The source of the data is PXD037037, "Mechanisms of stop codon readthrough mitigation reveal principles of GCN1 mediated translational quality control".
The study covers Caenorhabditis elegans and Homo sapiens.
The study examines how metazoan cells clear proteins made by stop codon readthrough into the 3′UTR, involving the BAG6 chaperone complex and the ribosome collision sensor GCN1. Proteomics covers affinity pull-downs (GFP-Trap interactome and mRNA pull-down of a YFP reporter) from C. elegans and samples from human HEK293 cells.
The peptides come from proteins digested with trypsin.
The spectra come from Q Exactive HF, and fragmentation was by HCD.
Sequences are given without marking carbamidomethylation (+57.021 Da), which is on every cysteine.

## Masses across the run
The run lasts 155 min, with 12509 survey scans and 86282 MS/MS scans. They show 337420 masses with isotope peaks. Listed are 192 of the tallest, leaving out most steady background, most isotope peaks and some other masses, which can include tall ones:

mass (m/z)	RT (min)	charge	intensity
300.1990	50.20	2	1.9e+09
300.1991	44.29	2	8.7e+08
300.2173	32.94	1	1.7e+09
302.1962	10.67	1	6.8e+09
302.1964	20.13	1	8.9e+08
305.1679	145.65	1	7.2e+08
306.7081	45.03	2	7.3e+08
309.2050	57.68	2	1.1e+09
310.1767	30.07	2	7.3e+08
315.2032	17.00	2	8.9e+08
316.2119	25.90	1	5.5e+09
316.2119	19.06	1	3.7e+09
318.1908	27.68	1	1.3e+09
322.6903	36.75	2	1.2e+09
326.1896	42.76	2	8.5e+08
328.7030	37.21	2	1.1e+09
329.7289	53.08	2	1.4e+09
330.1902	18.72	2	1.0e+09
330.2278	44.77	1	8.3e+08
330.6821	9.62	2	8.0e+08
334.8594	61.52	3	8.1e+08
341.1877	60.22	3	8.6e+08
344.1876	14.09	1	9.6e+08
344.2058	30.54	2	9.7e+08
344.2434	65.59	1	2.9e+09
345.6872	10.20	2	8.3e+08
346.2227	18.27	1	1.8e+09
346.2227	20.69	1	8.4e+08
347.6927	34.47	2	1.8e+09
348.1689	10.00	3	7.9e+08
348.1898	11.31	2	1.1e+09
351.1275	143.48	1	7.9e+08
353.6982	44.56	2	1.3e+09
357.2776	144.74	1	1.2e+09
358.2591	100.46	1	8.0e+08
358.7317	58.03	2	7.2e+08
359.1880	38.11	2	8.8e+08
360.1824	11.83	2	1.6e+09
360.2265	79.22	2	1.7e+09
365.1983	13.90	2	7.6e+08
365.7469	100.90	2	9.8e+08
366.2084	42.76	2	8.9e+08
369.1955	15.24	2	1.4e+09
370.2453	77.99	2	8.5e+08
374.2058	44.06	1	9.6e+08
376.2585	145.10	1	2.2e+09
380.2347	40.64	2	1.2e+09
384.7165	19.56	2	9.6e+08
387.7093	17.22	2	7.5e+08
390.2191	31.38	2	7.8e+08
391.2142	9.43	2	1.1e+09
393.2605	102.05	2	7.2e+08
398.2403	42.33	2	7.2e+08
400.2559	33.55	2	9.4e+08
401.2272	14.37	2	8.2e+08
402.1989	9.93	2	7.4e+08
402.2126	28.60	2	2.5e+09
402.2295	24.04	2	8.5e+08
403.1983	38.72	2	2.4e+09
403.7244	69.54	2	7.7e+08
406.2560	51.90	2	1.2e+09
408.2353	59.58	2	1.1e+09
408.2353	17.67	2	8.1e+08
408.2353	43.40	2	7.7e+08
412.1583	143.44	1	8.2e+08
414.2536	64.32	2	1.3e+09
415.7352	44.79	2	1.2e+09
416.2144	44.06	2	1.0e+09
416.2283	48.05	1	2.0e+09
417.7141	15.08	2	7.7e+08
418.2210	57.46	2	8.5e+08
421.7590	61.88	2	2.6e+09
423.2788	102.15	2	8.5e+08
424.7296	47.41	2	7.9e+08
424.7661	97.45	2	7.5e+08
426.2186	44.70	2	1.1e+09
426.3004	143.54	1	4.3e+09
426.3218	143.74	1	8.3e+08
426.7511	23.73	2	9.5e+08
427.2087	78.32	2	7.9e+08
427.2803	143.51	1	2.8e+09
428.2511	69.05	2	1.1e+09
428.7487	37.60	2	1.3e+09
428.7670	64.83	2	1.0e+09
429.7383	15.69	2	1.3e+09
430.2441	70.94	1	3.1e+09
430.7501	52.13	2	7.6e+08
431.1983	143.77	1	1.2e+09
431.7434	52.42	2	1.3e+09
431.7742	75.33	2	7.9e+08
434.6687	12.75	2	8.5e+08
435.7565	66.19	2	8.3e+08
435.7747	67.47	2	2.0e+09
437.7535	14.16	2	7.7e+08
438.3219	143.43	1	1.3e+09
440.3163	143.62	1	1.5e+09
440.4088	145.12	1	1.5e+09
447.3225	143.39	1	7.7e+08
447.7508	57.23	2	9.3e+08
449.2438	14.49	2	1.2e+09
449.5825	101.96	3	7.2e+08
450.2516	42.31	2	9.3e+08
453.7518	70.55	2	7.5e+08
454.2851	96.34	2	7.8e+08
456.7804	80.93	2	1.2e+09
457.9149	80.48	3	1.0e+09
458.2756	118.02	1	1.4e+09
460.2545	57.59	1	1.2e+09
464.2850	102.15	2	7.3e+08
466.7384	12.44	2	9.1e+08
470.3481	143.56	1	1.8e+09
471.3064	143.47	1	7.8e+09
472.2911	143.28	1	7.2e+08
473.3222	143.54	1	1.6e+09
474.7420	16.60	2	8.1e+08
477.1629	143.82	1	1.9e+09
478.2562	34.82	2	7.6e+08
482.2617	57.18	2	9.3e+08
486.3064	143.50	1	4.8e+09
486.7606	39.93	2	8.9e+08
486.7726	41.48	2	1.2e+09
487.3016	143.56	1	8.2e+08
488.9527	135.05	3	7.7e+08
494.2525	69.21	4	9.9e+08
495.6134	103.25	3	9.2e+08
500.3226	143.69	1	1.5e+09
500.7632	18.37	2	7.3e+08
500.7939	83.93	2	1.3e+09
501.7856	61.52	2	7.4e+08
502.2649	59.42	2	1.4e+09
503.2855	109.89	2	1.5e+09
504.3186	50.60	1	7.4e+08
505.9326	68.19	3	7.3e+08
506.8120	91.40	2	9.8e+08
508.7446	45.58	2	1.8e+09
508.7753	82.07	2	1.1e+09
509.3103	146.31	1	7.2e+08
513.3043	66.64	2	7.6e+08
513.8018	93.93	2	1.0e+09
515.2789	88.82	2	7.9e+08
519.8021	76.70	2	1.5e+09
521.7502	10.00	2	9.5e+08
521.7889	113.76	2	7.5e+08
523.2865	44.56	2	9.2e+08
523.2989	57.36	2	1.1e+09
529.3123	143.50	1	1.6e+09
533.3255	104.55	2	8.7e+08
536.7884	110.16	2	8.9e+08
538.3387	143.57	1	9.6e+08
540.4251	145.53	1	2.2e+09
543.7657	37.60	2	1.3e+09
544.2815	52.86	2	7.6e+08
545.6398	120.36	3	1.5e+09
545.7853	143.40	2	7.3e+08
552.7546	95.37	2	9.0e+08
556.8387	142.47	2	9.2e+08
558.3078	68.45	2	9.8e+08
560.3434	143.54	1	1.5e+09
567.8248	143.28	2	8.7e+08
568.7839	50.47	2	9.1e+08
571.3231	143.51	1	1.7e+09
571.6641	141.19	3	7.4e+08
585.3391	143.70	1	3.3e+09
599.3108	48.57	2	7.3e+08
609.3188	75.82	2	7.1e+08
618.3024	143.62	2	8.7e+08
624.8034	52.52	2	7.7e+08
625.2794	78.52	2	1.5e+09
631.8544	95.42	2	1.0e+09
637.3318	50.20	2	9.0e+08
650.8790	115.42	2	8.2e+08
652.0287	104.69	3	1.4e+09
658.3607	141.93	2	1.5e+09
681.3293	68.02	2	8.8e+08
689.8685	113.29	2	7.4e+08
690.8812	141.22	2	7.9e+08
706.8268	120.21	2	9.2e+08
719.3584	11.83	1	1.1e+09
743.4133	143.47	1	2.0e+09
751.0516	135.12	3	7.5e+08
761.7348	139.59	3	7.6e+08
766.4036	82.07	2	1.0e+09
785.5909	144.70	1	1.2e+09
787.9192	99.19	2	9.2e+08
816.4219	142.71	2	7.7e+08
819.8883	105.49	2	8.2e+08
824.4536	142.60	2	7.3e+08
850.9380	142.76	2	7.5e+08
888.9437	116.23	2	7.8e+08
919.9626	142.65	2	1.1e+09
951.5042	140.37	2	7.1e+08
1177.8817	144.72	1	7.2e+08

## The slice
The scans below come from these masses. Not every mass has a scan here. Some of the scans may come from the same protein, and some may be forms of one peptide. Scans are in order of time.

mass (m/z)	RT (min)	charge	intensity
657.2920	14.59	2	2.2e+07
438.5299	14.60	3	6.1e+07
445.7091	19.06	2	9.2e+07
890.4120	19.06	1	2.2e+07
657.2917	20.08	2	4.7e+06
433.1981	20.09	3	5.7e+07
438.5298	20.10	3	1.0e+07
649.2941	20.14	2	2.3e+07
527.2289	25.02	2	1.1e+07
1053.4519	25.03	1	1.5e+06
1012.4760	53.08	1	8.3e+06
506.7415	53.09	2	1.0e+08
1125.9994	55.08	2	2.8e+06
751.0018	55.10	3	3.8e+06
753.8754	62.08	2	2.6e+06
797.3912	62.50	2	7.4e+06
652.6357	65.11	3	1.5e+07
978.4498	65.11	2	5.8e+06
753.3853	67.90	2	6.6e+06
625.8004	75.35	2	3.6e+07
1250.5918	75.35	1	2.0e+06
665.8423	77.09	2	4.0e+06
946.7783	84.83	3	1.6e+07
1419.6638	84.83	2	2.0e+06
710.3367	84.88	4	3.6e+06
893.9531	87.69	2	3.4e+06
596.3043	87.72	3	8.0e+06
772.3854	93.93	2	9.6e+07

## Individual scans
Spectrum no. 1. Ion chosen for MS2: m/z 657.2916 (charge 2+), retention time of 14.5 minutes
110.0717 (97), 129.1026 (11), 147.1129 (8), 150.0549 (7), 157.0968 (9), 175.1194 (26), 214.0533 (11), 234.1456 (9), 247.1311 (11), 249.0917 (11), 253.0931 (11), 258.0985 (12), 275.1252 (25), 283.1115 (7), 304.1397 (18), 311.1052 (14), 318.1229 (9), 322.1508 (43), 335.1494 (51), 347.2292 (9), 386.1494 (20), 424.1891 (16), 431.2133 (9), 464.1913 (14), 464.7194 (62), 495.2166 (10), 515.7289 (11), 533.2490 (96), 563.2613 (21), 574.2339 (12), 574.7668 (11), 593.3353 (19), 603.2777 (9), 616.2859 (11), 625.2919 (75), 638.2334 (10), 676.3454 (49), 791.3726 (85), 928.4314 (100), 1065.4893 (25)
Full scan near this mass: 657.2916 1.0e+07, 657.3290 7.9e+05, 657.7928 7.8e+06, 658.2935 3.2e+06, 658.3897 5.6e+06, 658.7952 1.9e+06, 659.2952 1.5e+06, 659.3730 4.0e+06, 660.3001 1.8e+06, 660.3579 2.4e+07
Candidate: TM(+15.99)HHDIVECR (prob. 0.99)
From: Nematode cuticle collagen N-terminal domain-containing protein (col-119, Q18799)
Annotation:
y1	175.1194
y2	335.1494
y3	464.1913
y4	563.2613
y5	676.3454
y6	791.3726
y7	928.4314
y7^2	464.7194
y8	1065.4893
y8^2	533.2490
b2	249.0917
b3	386.1494
b5	638.2334
y2-NH3	318.1229
b3-CH4SO	322.1508
b5-CH4SO	574.2339
parent-CH4SO^2	625.2919
HH-CO internal	247.1311
HD internal	253.0931
HH internal	275.1252
H immonium	110.0717

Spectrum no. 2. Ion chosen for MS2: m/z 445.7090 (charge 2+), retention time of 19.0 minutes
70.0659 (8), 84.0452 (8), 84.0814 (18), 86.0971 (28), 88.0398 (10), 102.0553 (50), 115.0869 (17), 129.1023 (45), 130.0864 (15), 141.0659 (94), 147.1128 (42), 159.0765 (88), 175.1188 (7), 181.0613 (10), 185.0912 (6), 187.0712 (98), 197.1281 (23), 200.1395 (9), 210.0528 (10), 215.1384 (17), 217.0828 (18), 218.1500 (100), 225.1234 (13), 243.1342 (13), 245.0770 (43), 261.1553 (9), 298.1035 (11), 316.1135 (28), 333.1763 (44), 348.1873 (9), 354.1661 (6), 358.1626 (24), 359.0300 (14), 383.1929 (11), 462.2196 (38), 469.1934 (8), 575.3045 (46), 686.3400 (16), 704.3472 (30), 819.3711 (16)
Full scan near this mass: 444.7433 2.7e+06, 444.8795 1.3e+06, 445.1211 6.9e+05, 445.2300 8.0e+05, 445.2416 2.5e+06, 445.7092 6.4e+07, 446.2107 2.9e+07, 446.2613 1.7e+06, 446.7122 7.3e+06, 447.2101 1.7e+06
Candidate: ADELEDAK (prob. 0.99)
From: Myosin-4 (unc-54, P02566)
Annotation:
y1	147.1128
y2	218.1500
y3	333.1763
y4	462.2196
y5	575.3045
y6	704.3472
y7	819.3711
b2	187.0712
b3	316.1135
y1-H2O	129.1023
y1-NH3	130.0864
y2-H2O	200.1395
y6-H2O	686.3400
b3-H2O	298.1035
a2	159.0765
EL-CO internal	215.1384
DE-CO internal	217.0828
EL-H2O internal	225.1234
EL internal	243.1342
DE internal	245.0770
DEL internal	358.1626
E-H2O immonium	84.0452
K-NH3 immonium	84.0814
L/I immonium	86.0971
D immonium	88.0398
E immonium	102.0553

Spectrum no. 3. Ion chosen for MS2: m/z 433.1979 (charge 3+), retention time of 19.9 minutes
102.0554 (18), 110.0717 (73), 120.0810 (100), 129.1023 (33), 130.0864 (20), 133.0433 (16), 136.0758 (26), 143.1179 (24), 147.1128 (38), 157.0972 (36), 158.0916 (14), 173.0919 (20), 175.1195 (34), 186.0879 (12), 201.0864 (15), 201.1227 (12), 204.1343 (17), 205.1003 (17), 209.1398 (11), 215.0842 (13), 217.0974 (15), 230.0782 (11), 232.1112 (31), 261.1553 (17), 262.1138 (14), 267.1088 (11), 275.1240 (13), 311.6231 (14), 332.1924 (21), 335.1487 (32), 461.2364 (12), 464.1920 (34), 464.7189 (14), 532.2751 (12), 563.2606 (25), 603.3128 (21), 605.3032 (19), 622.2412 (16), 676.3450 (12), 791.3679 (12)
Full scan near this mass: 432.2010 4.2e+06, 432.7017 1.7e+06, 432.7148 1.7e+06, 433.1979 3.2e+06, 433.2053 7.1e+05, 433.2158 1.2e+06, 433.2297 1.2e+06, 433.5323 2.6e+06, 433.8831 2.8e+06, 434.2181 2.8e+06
Relative to scan 1, this peptide measures about 16.00 Da lighter. Shared peaks include that scan's y1, y2, y3, y4, y5, y6 and y7^2. Moved by the same mass: that scan's b5 to 622.2412.
Candidate: TMHHDIVECR (prob. 0.99)
From: Nematode cuticle collagen N-terminal domain-containing protein (col-119, Q18799)
Annotation:
y1	175.1195
y2	335.1487
y3	464.1920
y4	563.2606
y5	676.3450
y6	791.3679
y7^2	464.7189
b5	622.2412
b5^2	311.6231
y1-NH3	158.0916
b2-H2O	215.0842
a2	205.1003
E immonium	102.0554
H immonium	110.0717
C(cam) immonium	133.0433

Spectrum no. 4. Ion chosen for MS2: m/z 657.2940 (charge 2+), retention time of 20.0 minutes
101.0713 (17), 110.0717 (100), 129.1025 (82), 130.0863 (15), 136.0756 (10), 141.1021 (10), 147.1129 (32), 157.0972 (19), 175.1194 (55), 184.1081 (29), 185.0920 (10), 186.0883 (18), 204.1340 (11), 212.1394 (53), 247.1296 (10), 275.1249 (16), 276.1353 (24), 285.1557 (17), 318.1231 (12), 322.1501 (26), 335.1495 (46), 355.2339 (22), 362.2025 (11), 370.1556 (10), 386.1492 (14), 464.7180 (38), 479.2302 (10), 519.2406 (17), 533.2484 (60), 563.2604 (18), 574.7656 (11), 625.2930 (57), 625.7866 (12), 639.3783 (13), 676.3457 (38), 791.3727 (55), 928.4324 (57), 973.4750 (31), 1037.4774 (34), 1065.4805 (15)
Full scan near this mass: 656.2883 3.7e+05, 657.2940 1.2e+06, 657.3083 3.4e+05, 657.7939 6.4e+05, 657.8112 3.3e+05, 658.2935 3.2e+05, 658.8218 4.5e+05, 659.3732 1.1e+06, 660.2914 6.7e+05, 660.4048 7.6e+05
The same precursor as scan 1, but 5 min later. Recurring here: scan 1's y2, y4, y5, y6, y7, y7^2, y8 and y8^2.
Candidate: TM(+15.99)HHDIVECR (prob. 0.99)
From: Nematode cuticle collagen N-terminal domain-containing protein (col-119, Q18799)
Annotation:
y1	175.1194
y2	335.1495
y4	563.2604
y5	676.3457
y6	791.3727
y7	928.4324
y7^2	464.7180
y8	1065.4805
y8^2	533.2484
b3	386.1492
y2-NH3	318.1231
b2-CH4SO	185.0920
b3-CH4SO	322.1501
parent-CH4SO^2	625.2930
HH-CO internal	247.1296
HH internal	275.1249
H immonium	110.0717

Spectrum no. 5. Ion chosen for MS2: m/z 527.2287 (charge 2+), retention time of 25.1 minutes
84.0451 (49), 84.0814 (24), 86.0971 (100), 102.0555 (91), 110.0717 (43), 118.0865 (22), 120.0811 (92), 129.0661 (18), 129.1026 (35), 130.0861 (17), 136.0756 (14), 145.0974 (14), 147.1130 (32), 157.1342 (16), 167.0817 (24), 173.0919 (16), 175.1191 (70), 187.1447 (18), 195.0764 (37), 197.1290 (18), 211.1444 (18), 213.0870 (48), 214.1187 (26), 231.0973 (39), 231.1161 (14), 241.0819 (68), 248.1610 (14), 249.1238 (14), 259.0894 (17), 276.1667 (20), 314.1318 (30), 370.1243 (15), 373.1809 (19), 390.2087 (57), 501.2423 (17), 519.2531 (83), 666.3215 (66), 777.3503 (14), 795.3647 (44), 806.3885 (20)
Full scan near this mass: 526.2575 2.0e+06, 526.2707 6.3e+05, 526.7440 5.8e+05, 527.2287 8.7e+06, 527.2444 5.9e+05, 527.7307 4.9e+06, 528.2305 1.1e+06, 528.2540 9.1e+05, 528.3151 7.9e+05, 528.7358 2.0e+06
Candidate: EEEFENTR (prob. 0.99)
From: Myosin-4 (unc-54, P02566) (or a close relative)
Annotation:
y1	175.1191
y2	276.1667
y3	390.2087
y4	519.2531
y5	666.3215
y6	795.3647
b2	259.0894
y3-NH3	373.1809
y4-H2O	501.2423
y6-H2O	777.3503
b2-H2O	241.0819
b3-H2O	370.1243
a1	102.0555
a2	231.0973
E-H2O immonium	84.0451
F immonium	120.0811

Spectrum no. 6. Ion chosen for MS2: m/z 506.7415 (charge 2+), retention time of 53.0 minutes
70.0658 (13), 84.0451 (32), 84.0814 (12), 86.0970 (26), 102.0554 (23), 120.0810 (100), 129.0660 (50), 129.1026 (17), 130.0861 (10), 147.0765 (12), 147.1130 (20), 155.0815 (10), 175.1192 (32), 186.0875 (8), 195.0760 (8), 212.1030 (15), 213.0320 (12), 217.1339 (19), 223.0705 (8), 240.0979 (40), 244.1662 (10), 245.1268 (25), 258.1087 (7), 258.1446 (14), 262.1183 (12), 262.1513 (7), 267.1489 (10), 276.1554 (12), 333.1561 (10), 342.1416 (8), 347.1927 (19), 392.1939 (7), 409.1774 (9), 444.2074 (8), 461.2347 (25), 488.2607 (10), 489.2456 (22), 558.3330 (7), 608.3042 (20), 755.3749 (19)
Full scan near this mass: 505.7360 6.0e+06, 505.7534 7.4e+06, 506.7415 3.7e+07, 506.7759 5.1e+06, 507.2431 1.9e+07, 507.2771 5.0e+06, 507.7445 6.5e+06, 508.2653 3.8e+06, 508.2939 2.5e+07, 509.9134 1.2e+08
Candidate: EQFFNAEK (prob. 0.95)
From: Myosin-4 (unc-54, P02566)
Annotation:
y1	147.1130
y2	276.1554
y3	347.1927
y4	461.2347
y5	608.3042
y6	755.3749
b2	258.1087
y1-H2O	129.1026
y1-NH3	130.0861
y2-H2O	258.1446
y4-NH3	444.2074
b2-H2O	240.0979
a1	102.0554
NA internal	186.0875
FN internal	262.1183
FNA internal	333.1561
E-H2O immonium	84.0451
K-NH3 immonium	84.0814
F immonium	120.0810

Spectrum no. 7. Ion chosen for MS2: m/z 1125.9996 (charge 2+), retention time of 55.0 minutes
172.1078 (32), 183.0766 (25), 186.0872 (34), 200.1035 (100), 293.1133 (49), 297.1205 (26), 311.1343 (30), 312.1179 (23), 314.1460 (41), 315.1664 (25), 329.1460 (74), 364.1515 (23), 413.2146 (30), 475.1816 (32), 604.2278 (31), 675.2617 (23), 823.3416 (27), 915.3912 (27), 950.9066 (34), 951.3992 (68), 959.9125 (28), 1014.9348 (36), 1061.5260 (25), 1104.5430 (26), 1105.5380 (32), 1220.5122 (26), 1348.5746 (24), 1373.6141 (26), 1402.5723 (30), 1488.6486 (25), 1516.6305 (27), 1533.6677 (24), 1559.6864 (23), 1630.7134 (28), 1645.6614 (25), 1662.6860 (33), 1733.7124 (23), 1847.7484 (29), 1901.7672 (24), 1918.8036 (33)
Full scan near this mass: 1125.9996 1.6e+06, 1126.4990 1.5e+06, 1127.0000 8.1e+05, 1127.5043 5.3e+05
Candidate: QAEYEAADARDQANEANAQVS (prob. 0.99)
From: Myosin-4 (unc-54, P02566)
Annotation:
y13	1373.6141
y14	1488.6486
y15	1559.6864
y16	1630.7134
b2	200.1035
b3	329.1460
b11	1220.5122
b12	1348.5746
b14	1533.6677
b15	1662.6860
b16	1733.7124
b17	1847.7484
b18	1918.8036
b18^2	959.9125
y3-H2O	315.1664
b2-NH3	183.0766
b3-H2O	311.1343
b3-NH3	312.1179
b4-NH3	475.1816
b5-NH3	604.2278
b6-NH3	675.2617
b13-NH3	1402.5723
b14-NH3	1516.6305
b15-NH3	1645.6614
b15-NH3^2	823.3416
b17-H2O^2	915.3912
b18-NH3	1901.7672
b18-H2O^2	950.9066
b18-NH3^2	951.3992
b19-H2O^2	1014.9348
a2	172.1078
AN internal	186.0872
EY internal	293.1133
QAN internal	314.1460
NAQV internal	413.2146

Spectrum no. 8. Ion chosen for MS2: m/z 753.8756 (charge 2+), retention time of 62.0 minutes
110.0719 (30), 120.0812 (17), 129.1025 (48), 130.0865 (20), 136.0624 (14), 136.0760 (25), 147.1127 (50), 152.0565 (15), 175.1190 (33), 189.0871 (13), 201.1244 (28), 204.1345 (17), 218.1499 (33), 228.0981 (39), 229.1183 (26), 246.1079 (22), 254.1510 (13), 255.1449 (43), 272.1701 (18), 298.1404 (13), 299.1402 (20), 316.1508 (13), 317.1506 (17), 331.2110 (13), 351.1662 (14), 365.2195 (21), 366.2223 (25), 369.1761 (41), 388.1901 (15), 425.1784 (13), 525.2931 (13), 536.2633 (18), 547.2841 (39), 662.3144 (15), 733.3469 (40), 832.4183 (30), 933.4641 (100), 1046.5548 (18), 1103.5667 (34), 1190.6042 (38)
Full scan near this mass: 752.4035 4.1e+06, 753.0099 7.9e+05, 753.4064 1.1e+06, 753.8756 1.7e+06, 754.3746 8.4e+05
Candidate: STGASGITVADSEGVR (prob. 0.99)
From: Late endosomal/lysosomal adaptor and MAPK and MTOR activator 5 (lmtr-5, O17268)
Annotation:
y1	175.1190
y3	331.2110
y5	547.2841
y6	662.3144
y7	733.3469
y8	832.4183
y9	933.4641
y10	1046.5548
y11	1103.5667
y12	1190.6042
b2	189.0871
b3	246.1079
b4	317.1506
b3-H2O	228.0981
b4-H2O	299.1402
TV internal	201.1244

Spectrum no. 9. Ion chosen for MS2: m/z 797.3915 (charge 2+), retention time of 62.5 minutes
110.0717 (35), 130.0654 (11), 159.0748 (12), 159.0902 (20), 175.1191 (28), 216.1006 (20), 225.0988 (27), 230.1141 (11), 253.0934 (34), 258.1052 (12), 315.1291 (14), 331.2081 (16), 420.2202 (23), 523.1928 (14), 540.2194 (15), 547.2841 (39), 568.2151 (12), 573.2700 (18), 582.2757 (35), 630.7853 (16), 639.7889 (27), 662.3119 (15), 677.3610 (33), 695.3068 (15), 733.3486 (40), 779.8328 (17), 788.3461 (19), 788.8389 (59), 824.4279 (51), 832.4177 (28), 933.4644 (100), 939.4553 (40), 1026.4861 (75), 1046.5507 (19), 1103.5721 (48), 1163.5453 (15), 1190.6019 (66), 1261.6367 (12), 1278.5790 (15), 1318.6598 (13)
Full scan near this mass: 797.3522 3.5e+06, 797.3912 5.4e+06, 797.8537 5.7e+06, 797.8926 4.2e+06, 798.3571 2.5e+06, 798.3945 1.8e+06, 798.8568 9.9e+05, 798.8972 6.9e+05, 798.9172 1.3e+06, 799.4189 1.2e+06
Relative to scan 8, this peptide measures about 87.03 Da heavier. Shared peaks include that scan's y5, y6, y7, y8, y9, y10, y11 and y12.
Candidate: SSTGASGITVADSEGVR (prob. 0.99)
From: Late endosomal/lysosomal adaptor and MAPK and MTOR activator 5 (lmtr-5, O17268)
Annotation:
y1	175.1191
y3	331.2081
y5	547.2841
y6	662.3119
y7	733.3486
y8	832.4177
y9	933.4644
y10	1046.5507
y11	1103.5721
y12	1190.6019
y13	1261.6367
y14	1318.6598
b3-H2O	258.1052
b4-H2O	315.1291
TG internal	159.0748
TGA internal	230.1141

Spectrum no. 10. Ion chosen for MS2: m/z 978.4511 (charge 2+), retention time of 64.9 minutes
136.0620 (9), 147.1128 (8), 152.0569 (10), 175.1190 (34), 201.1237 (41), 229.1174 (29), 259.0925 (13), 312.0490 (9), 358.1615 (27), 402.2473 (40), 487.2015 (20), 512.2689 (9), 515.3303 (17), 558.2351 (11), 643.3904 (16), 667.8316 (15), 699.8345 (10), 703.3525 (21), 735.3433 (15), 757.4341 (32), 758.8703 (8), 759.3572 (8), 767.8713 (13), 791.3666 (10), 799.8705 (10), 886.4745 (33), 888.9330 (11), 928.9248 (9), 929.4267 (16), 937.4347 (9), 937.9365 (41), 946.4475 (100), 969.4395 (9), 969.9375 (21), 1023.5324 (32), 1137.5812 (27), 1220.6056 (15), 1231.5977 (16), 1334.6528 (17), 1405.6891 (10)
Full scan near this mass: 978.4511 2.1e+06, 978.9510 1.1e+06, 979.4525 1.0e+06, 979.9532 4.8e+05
Candidate: DLEEANM(+15.99)NHENQLGGLR (prob. 0.99)
From: Myosin-4 (unc-54, P02566)
Annotation:
y1	175.1190
y4	402.2473
y5	515.3303
y6	643.3904
y7	757.4341
y8	886.4745
y9	1023.5324
y9^2	512.2689
y10	1137.5812
y12^2	699.8345
y13^2	735.3433
y14^2	799.8705
b2	229.1174
b3	358.1615
b4	487.2015
b5	558.2351
y11-CH4SO	1220.6056
y12-CH4SO	1334.6528
y12-CH4SO^2	667.8316
y13-CH4SO	1405.6891
y13-CH4SO^2	703.3525
y14-CH4SO^2	767.8713
y14-NH3^2	791.3666
a2	201.1237
parent-CH4SO^2	946.4475
parent-H2O^2	969.4395
parent-NH3^2	969.9375
EE internal	259.0925

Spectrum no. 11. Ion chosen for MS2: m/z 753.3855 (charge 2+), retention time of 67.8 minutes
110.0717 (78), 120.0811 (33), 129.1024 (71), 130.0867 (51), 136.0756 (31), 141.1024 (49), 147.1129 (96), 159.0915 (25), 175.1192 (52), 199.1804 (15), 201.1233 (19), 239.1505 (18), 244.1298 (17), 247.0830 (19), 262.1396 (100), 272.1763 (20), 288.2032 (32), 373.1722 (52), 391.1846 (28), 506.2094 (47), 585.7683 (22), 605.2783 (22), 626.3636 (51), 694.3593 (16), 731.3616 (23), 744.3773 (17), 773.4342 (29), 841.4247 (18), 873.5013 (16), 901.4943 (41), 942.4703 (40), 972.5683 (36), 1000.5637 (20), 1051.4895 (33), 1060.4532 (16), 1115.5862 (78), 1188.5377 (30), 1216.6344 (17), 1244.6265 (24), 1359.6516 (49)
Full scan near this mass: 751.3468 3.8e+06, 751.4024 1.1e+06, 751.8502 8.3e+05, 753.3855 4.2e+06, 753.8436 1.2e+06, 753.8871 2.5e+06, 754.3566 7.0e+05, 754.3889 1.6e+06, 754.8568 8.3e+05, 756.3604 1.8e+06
Candidate: VRELQFQVDEDK (prob. 0.99)
From: Myosin-4 (unc-54, P02566)
Annotation:
y1	147.1129
y2	262.1396
y3	391.1846
y4	506.2094
y5	605.2783
b5	626.3636
b6	773.4342
b7	901.4943
b8	1000.5637
b9	1115.5862
b10	1244.6265
b11	1359.6516
y1-H2O	129.1024
y1-NH3	130.0867
y2-H2O	244.1298
y3-H2O	373.1722
b2-NH3	239.1505
a7	873.5013
a8	972.5683
a10	1216.6344
parent-H2O^2	744.3773
F immonium	120.0811

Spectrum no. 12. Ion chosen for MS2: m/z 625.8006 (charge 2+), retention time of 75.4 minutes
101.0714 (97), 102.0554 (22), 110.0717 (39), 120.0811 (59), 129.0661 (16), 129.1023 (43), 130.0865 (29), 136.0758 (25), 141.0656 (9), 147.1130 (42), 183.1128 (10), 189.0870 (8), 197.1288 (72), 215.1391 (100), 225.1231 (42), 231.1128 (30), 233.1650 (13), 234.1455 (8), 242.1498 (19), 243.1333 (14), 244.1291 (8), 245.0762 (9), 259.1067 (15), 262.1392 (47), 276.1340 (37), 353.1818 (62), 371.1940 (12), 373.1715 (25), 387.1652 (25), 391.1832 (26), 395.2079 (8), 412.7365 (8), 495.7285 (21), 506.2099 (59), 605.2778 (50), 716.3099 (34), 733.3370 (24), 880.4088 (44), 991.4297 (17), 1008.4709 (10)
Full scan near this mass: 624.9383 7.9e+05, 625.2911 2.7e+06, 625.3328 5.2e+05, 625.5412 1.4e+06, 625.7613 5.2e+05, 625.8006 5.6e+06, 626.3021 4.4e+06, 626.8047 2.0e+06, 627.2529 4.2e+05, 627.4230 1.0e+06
Compared with scan 11, the neutral mass is about 255.17 Da lighter. Shared peaks include scan 11's y1, y2, y3, y4 and y5. Shifted by that mass: that scan's b5 to 371.1940 (b3 here).
Candidate: ELQFQVDEDK (prob. 0.99)
From: Myosin-4 (unc-54, P02566)
Annotation:
y1	147.1130
y2	262.1392
y3	391.1832
y4	506.2099
y5	605.2778
y6	733.3370
y7	880.4088
y8	1008.4709
b2	243.1333
b3	371.1940
y1-H2O	129.1023
y1-NH3	130.0865
y2-H2O	244.1291
y3-H2O	373.1715
y6-NH3	716.3099
y8-NH3	991.4297
y8-H2O^2	495.7285
b2-H2O	225.1231
b3-H2O	353.1818
a1	102.0554
a2	215.1391
LQ internal	242.1498
DE internal	245.0762
QF internal	276.1340
Q immonium	101.0714
F immonium	120.0811

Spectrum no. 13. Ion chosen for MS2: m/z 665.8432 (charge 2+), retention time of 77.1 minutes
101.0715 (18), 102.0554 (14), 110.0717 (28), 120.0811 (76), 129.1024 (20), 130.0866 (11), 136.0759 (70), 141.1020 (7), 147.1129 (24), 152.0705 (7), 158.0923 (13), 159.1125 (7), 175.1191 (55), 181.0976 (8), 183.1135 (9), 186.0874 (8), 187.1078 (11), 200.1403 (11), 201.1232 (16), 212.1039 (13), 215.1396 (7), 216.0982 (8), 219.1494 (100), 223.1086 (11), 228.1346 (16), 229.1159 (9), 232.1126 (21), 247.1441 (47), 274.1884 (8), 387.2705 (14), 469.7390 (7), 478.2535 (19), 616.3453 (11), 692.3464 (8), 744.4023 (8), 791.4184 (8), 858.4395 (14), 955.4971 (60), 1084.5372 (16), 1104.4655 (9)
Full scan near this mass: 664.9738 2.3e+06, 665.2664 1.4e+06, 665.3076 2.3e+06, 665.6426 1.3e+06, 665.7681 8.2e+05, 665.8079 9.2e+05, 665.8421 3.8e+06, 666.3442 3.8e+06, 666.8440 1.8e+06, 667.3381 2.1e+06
Candidate: FVEPNQNDLVR (prob. 0.99)
From: PAX-interacting protein 1 (pis-1, Q9U370)
Annotation:
y1	175.1191
y2	274.1884
y3	387.2705
y5	616.3453
y6	744.4023
y7	858.4395
y8	955.4971
y8^2	478.2535
y9	1084.5372
b2	247.1441
y1-NH3	158.0923
y8-NH3^2	469.7390
a2	219.1494
PN internal	212.1039
Q immonium	101.0715
E immonium	102.0554
F immonium	120.0811

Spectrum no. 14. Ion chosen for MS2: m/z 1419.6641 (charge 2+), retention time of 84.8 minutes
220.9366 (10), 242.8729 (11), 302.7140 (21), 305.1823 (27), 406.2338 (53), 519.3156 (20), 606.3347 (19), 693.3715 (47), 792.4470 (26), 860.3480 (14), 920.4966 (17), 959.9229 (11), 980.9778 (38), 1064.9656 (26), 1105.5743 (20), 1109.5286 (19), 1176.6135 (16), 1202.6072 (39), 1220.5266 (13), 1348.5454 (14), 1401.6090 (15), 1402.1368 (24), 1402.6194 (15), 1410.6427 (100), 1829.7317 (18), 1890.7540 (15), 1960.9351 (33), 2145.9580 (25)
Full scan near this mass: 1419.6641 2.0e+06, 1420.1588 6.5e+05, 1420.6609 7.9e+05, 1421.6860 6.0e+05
Compared with scan 7, the neutral mass is about 587.33 Da heavier. Recurring here: scan 7's b11, b12 and b18^2. Shifted by that mass: scan 7's y13 to 1960.9351 (y19 here).
Candidate: QAEYEAADARDQANEANAQVSSLTSAK (prob. 0.90)
From: Myosin-4 (unc-54, P02566)
Annotation:
y3	305.1823
y4	406.2338
y5	519.3156
y6	606.3347
y7	693.3715
y8	792.4470
y9	920.4966
y11	1105.5743
y12	1176.6135
y19	1960.9351
y19^2	980.9778
y22^2	1109.5286
b11	1220.5266
b12	1348.5454
b18^2	959.9229
b20	2145.9580
b8-H2O	860.3480
b13-H2O	1401.6090
b17-H2O	1829.7317
b20-NH3^2	1064.9656
parent-H2O^2	1410.6427
b13-H2O 13C	1402.6194

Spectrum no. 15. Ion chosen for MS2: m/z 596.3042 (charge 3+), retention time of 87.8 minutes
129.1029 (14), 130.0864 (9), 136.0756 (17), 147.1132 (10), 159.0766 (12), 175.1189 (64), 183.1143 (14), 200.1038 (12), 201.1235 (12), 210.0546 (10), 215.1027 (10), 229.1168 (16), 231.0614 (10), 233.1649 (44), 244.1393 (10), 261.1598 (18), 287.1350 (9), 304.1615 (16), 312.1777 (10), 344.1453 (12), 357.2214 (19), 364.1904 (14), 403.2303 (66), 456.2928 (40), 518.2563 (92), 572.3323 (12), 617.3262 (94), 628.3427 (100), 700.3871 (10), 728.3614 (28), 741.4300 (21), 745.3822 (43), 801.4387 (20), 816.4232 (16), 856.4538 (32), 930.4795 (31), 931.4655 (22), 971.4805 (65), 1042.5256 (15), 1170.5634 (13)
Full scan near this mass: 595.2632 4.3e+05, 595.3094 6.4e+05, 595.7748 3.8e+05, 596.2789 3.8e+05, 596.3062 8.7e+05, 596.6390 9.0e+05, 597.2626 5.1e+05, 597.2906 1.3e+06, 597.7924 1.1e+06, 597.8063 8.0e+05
Candidate: SRLVGDLDDAQVDVER (prob. 0.99)
From: Myosin-4 (unc-54, P02566)
Annotation:
y1	175.1189
y2	304.1615
y3	403.2303
y4	518.2563
y5	617.3262
y6	745.3822
y7	816.4232
b2	244.1393
b3	357.2214
b4	456.2928
b6	628.3427
b7	741.4300
b8	856.4538
b9	971.4805
b10	1042.5256
b11	1170.5634
y2-NH3	287.1350
y6-NH3	728.3614
y6-H2O^2	364.1904
AQ internal	200.1038
DL-CO internal	201.1235
VD internal	215.1027
DL internal	229.1168
DD internal	231.0614
DLD internal	344.1453

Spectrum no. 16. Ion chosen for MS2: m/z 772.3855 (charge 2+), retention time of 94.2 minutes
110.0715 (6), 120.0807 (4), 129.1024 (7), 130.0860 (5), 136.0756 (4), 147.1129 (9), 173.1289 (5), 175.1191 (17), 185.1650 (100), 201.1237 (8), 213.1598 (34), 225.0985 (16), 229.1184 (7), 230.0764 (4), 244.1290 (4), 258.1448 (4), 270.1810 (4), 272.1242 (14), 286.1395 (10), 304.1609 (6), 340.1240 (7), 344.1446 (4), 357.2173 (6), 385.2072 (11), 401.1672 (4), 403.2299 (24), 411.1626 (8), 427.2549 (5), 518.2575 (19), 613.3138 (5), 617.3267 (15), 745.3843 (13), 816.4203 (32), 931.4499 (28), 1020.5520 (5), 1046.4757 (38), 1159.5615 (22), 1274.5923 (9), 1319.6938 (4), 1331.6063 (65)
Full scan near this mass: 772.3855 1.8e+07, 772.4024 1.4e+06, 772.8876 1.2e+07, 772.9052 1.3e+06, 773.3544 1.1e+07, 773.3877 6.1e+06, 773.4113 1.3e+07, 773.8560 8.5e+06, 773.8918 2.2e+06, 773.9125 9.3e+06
Compared with scan 15, this peptide measures about 243.13 Da lighter. Shared peaks include that scan's y1, y2, y3, y4, y5, y6 and y7. Shifted by that mass: scan 15's b4 to 213.1598 (b2 here), b6 to 385.2072 (b4 here), b8 to 613.3138 (b6 here).
Candidate: LVGDLDDAQVDVER (prob. 0.99)
From: Myosin-4 (unc-54, P02566)
Annotation:
y1	175.1191
y2	304.1609
y3	403.2299
y4	518.2575
y5	617.3267
y6	745.3843
y7	816.4203
y8	931.4499
y9	1046.4757
y10	1159.5615
y11	1274.5923
y12	1331.6063
b2	213.1598
b3	270.1810
b4	385.2072
b6	613.3138
a2	185.1650
DL-CO internal	201.1237
DL internal	229.1184
VGD internal	272.1242
GDL internal	286.1395
DLD internal	344.1446
GDLD internal	401.1672

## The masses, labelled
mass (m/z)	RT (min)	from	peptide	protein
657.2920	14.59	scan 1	TM(+15.99)HHDIVECR	col-119
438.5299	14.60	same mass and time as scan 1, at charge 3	TM(+15.99)HHDIVECR	col-119
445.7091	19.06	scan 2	ADELEDAK	unc-54
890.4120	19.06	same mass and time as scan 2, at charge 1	ADELEDAK	unc-54
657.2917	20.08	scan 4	TM(+15.99)HHDIVECR	col-119
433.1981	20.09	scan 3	TMHHDIVECR	col-119
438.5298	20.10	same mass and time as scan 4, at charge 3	TM(+15.99)HHDIVECR	col-119
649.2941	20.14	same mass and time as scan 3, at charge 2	TMHHDIVECR	col-119
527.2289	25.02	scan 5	EEEFENTR	unc-54 (or a close relative)
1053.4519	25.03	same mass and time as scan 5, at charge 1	EEEFENTR	unc-54 (or a close relative)
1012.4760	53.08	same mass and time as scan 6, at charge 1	EQFFNAEK	unc-54
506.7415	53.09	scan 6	EQFFNAEK	unc-54
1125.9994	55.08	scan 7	QAEYEAADARDQANEANAQVS	unc-54
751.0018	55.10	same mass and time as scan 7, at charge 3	QAEYEAADARDQANEANAQVS	unc-54
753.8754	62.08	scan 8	STGASGITVADSEGVR	lmtr-5
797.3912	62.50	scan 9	SSTGASGITVADSEGVR	lmtr-5
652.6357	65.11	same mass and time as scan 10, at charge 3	DLEEANM(+15.99)NHENQLGGLR	unc-54
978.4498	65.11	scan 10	DLEEANM(+15.99)NHENQLGGLR	unc-54
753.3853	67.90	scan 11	VRELQFQVDEDK	unc-54
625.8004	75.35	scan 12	ELQFQVDEDK	unc-54
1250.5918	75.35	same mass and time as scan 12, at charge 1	ELQFQVDEDK	unc-54
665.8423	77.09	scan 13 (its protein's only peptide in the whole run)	FVEPNQNDLVR	pis-1 (rests on one peptide)
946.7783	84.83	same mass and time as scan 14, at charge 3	QAEYEAADARDQANEANAQVSSLTSAK	unc-54
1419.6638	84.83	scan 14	QAEYEAADARDQANEANAQVSSLTSAK	unc-54
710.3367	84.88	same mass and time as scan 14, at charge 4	QAEYEAADARDQANEANAQVSSLTSAK	unc-54
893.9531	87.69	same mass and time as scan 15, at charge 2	SRLVGDLDDAQVDVER	unc-54
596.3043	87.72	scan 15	SRLVGDLDDAQVDVER	unc-54
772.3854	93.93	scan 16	LVGDLDDAQVDVER	unc-54

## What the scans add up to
- Scans 2, 5, 6, 7, 10, 11, 12, 14, 15 and 16: 10 peptides of Myosin-4 (unc-54, P02566). These scans cover residues 1186-1202, 1392-1399, 1428-1443, 1589-1596, 1678-1685, 1710-1736 and 1856-1867 of its 1963 residues. 1 of the peptides could also come from a close relative.
- Scans 8 and 9: 2 peptides of Late endosomal/lysosomal adaptor and MAPK and MTOR activator 5 (lmtr-5, O17268). These scans cover residues 14-30 of its 95 residues.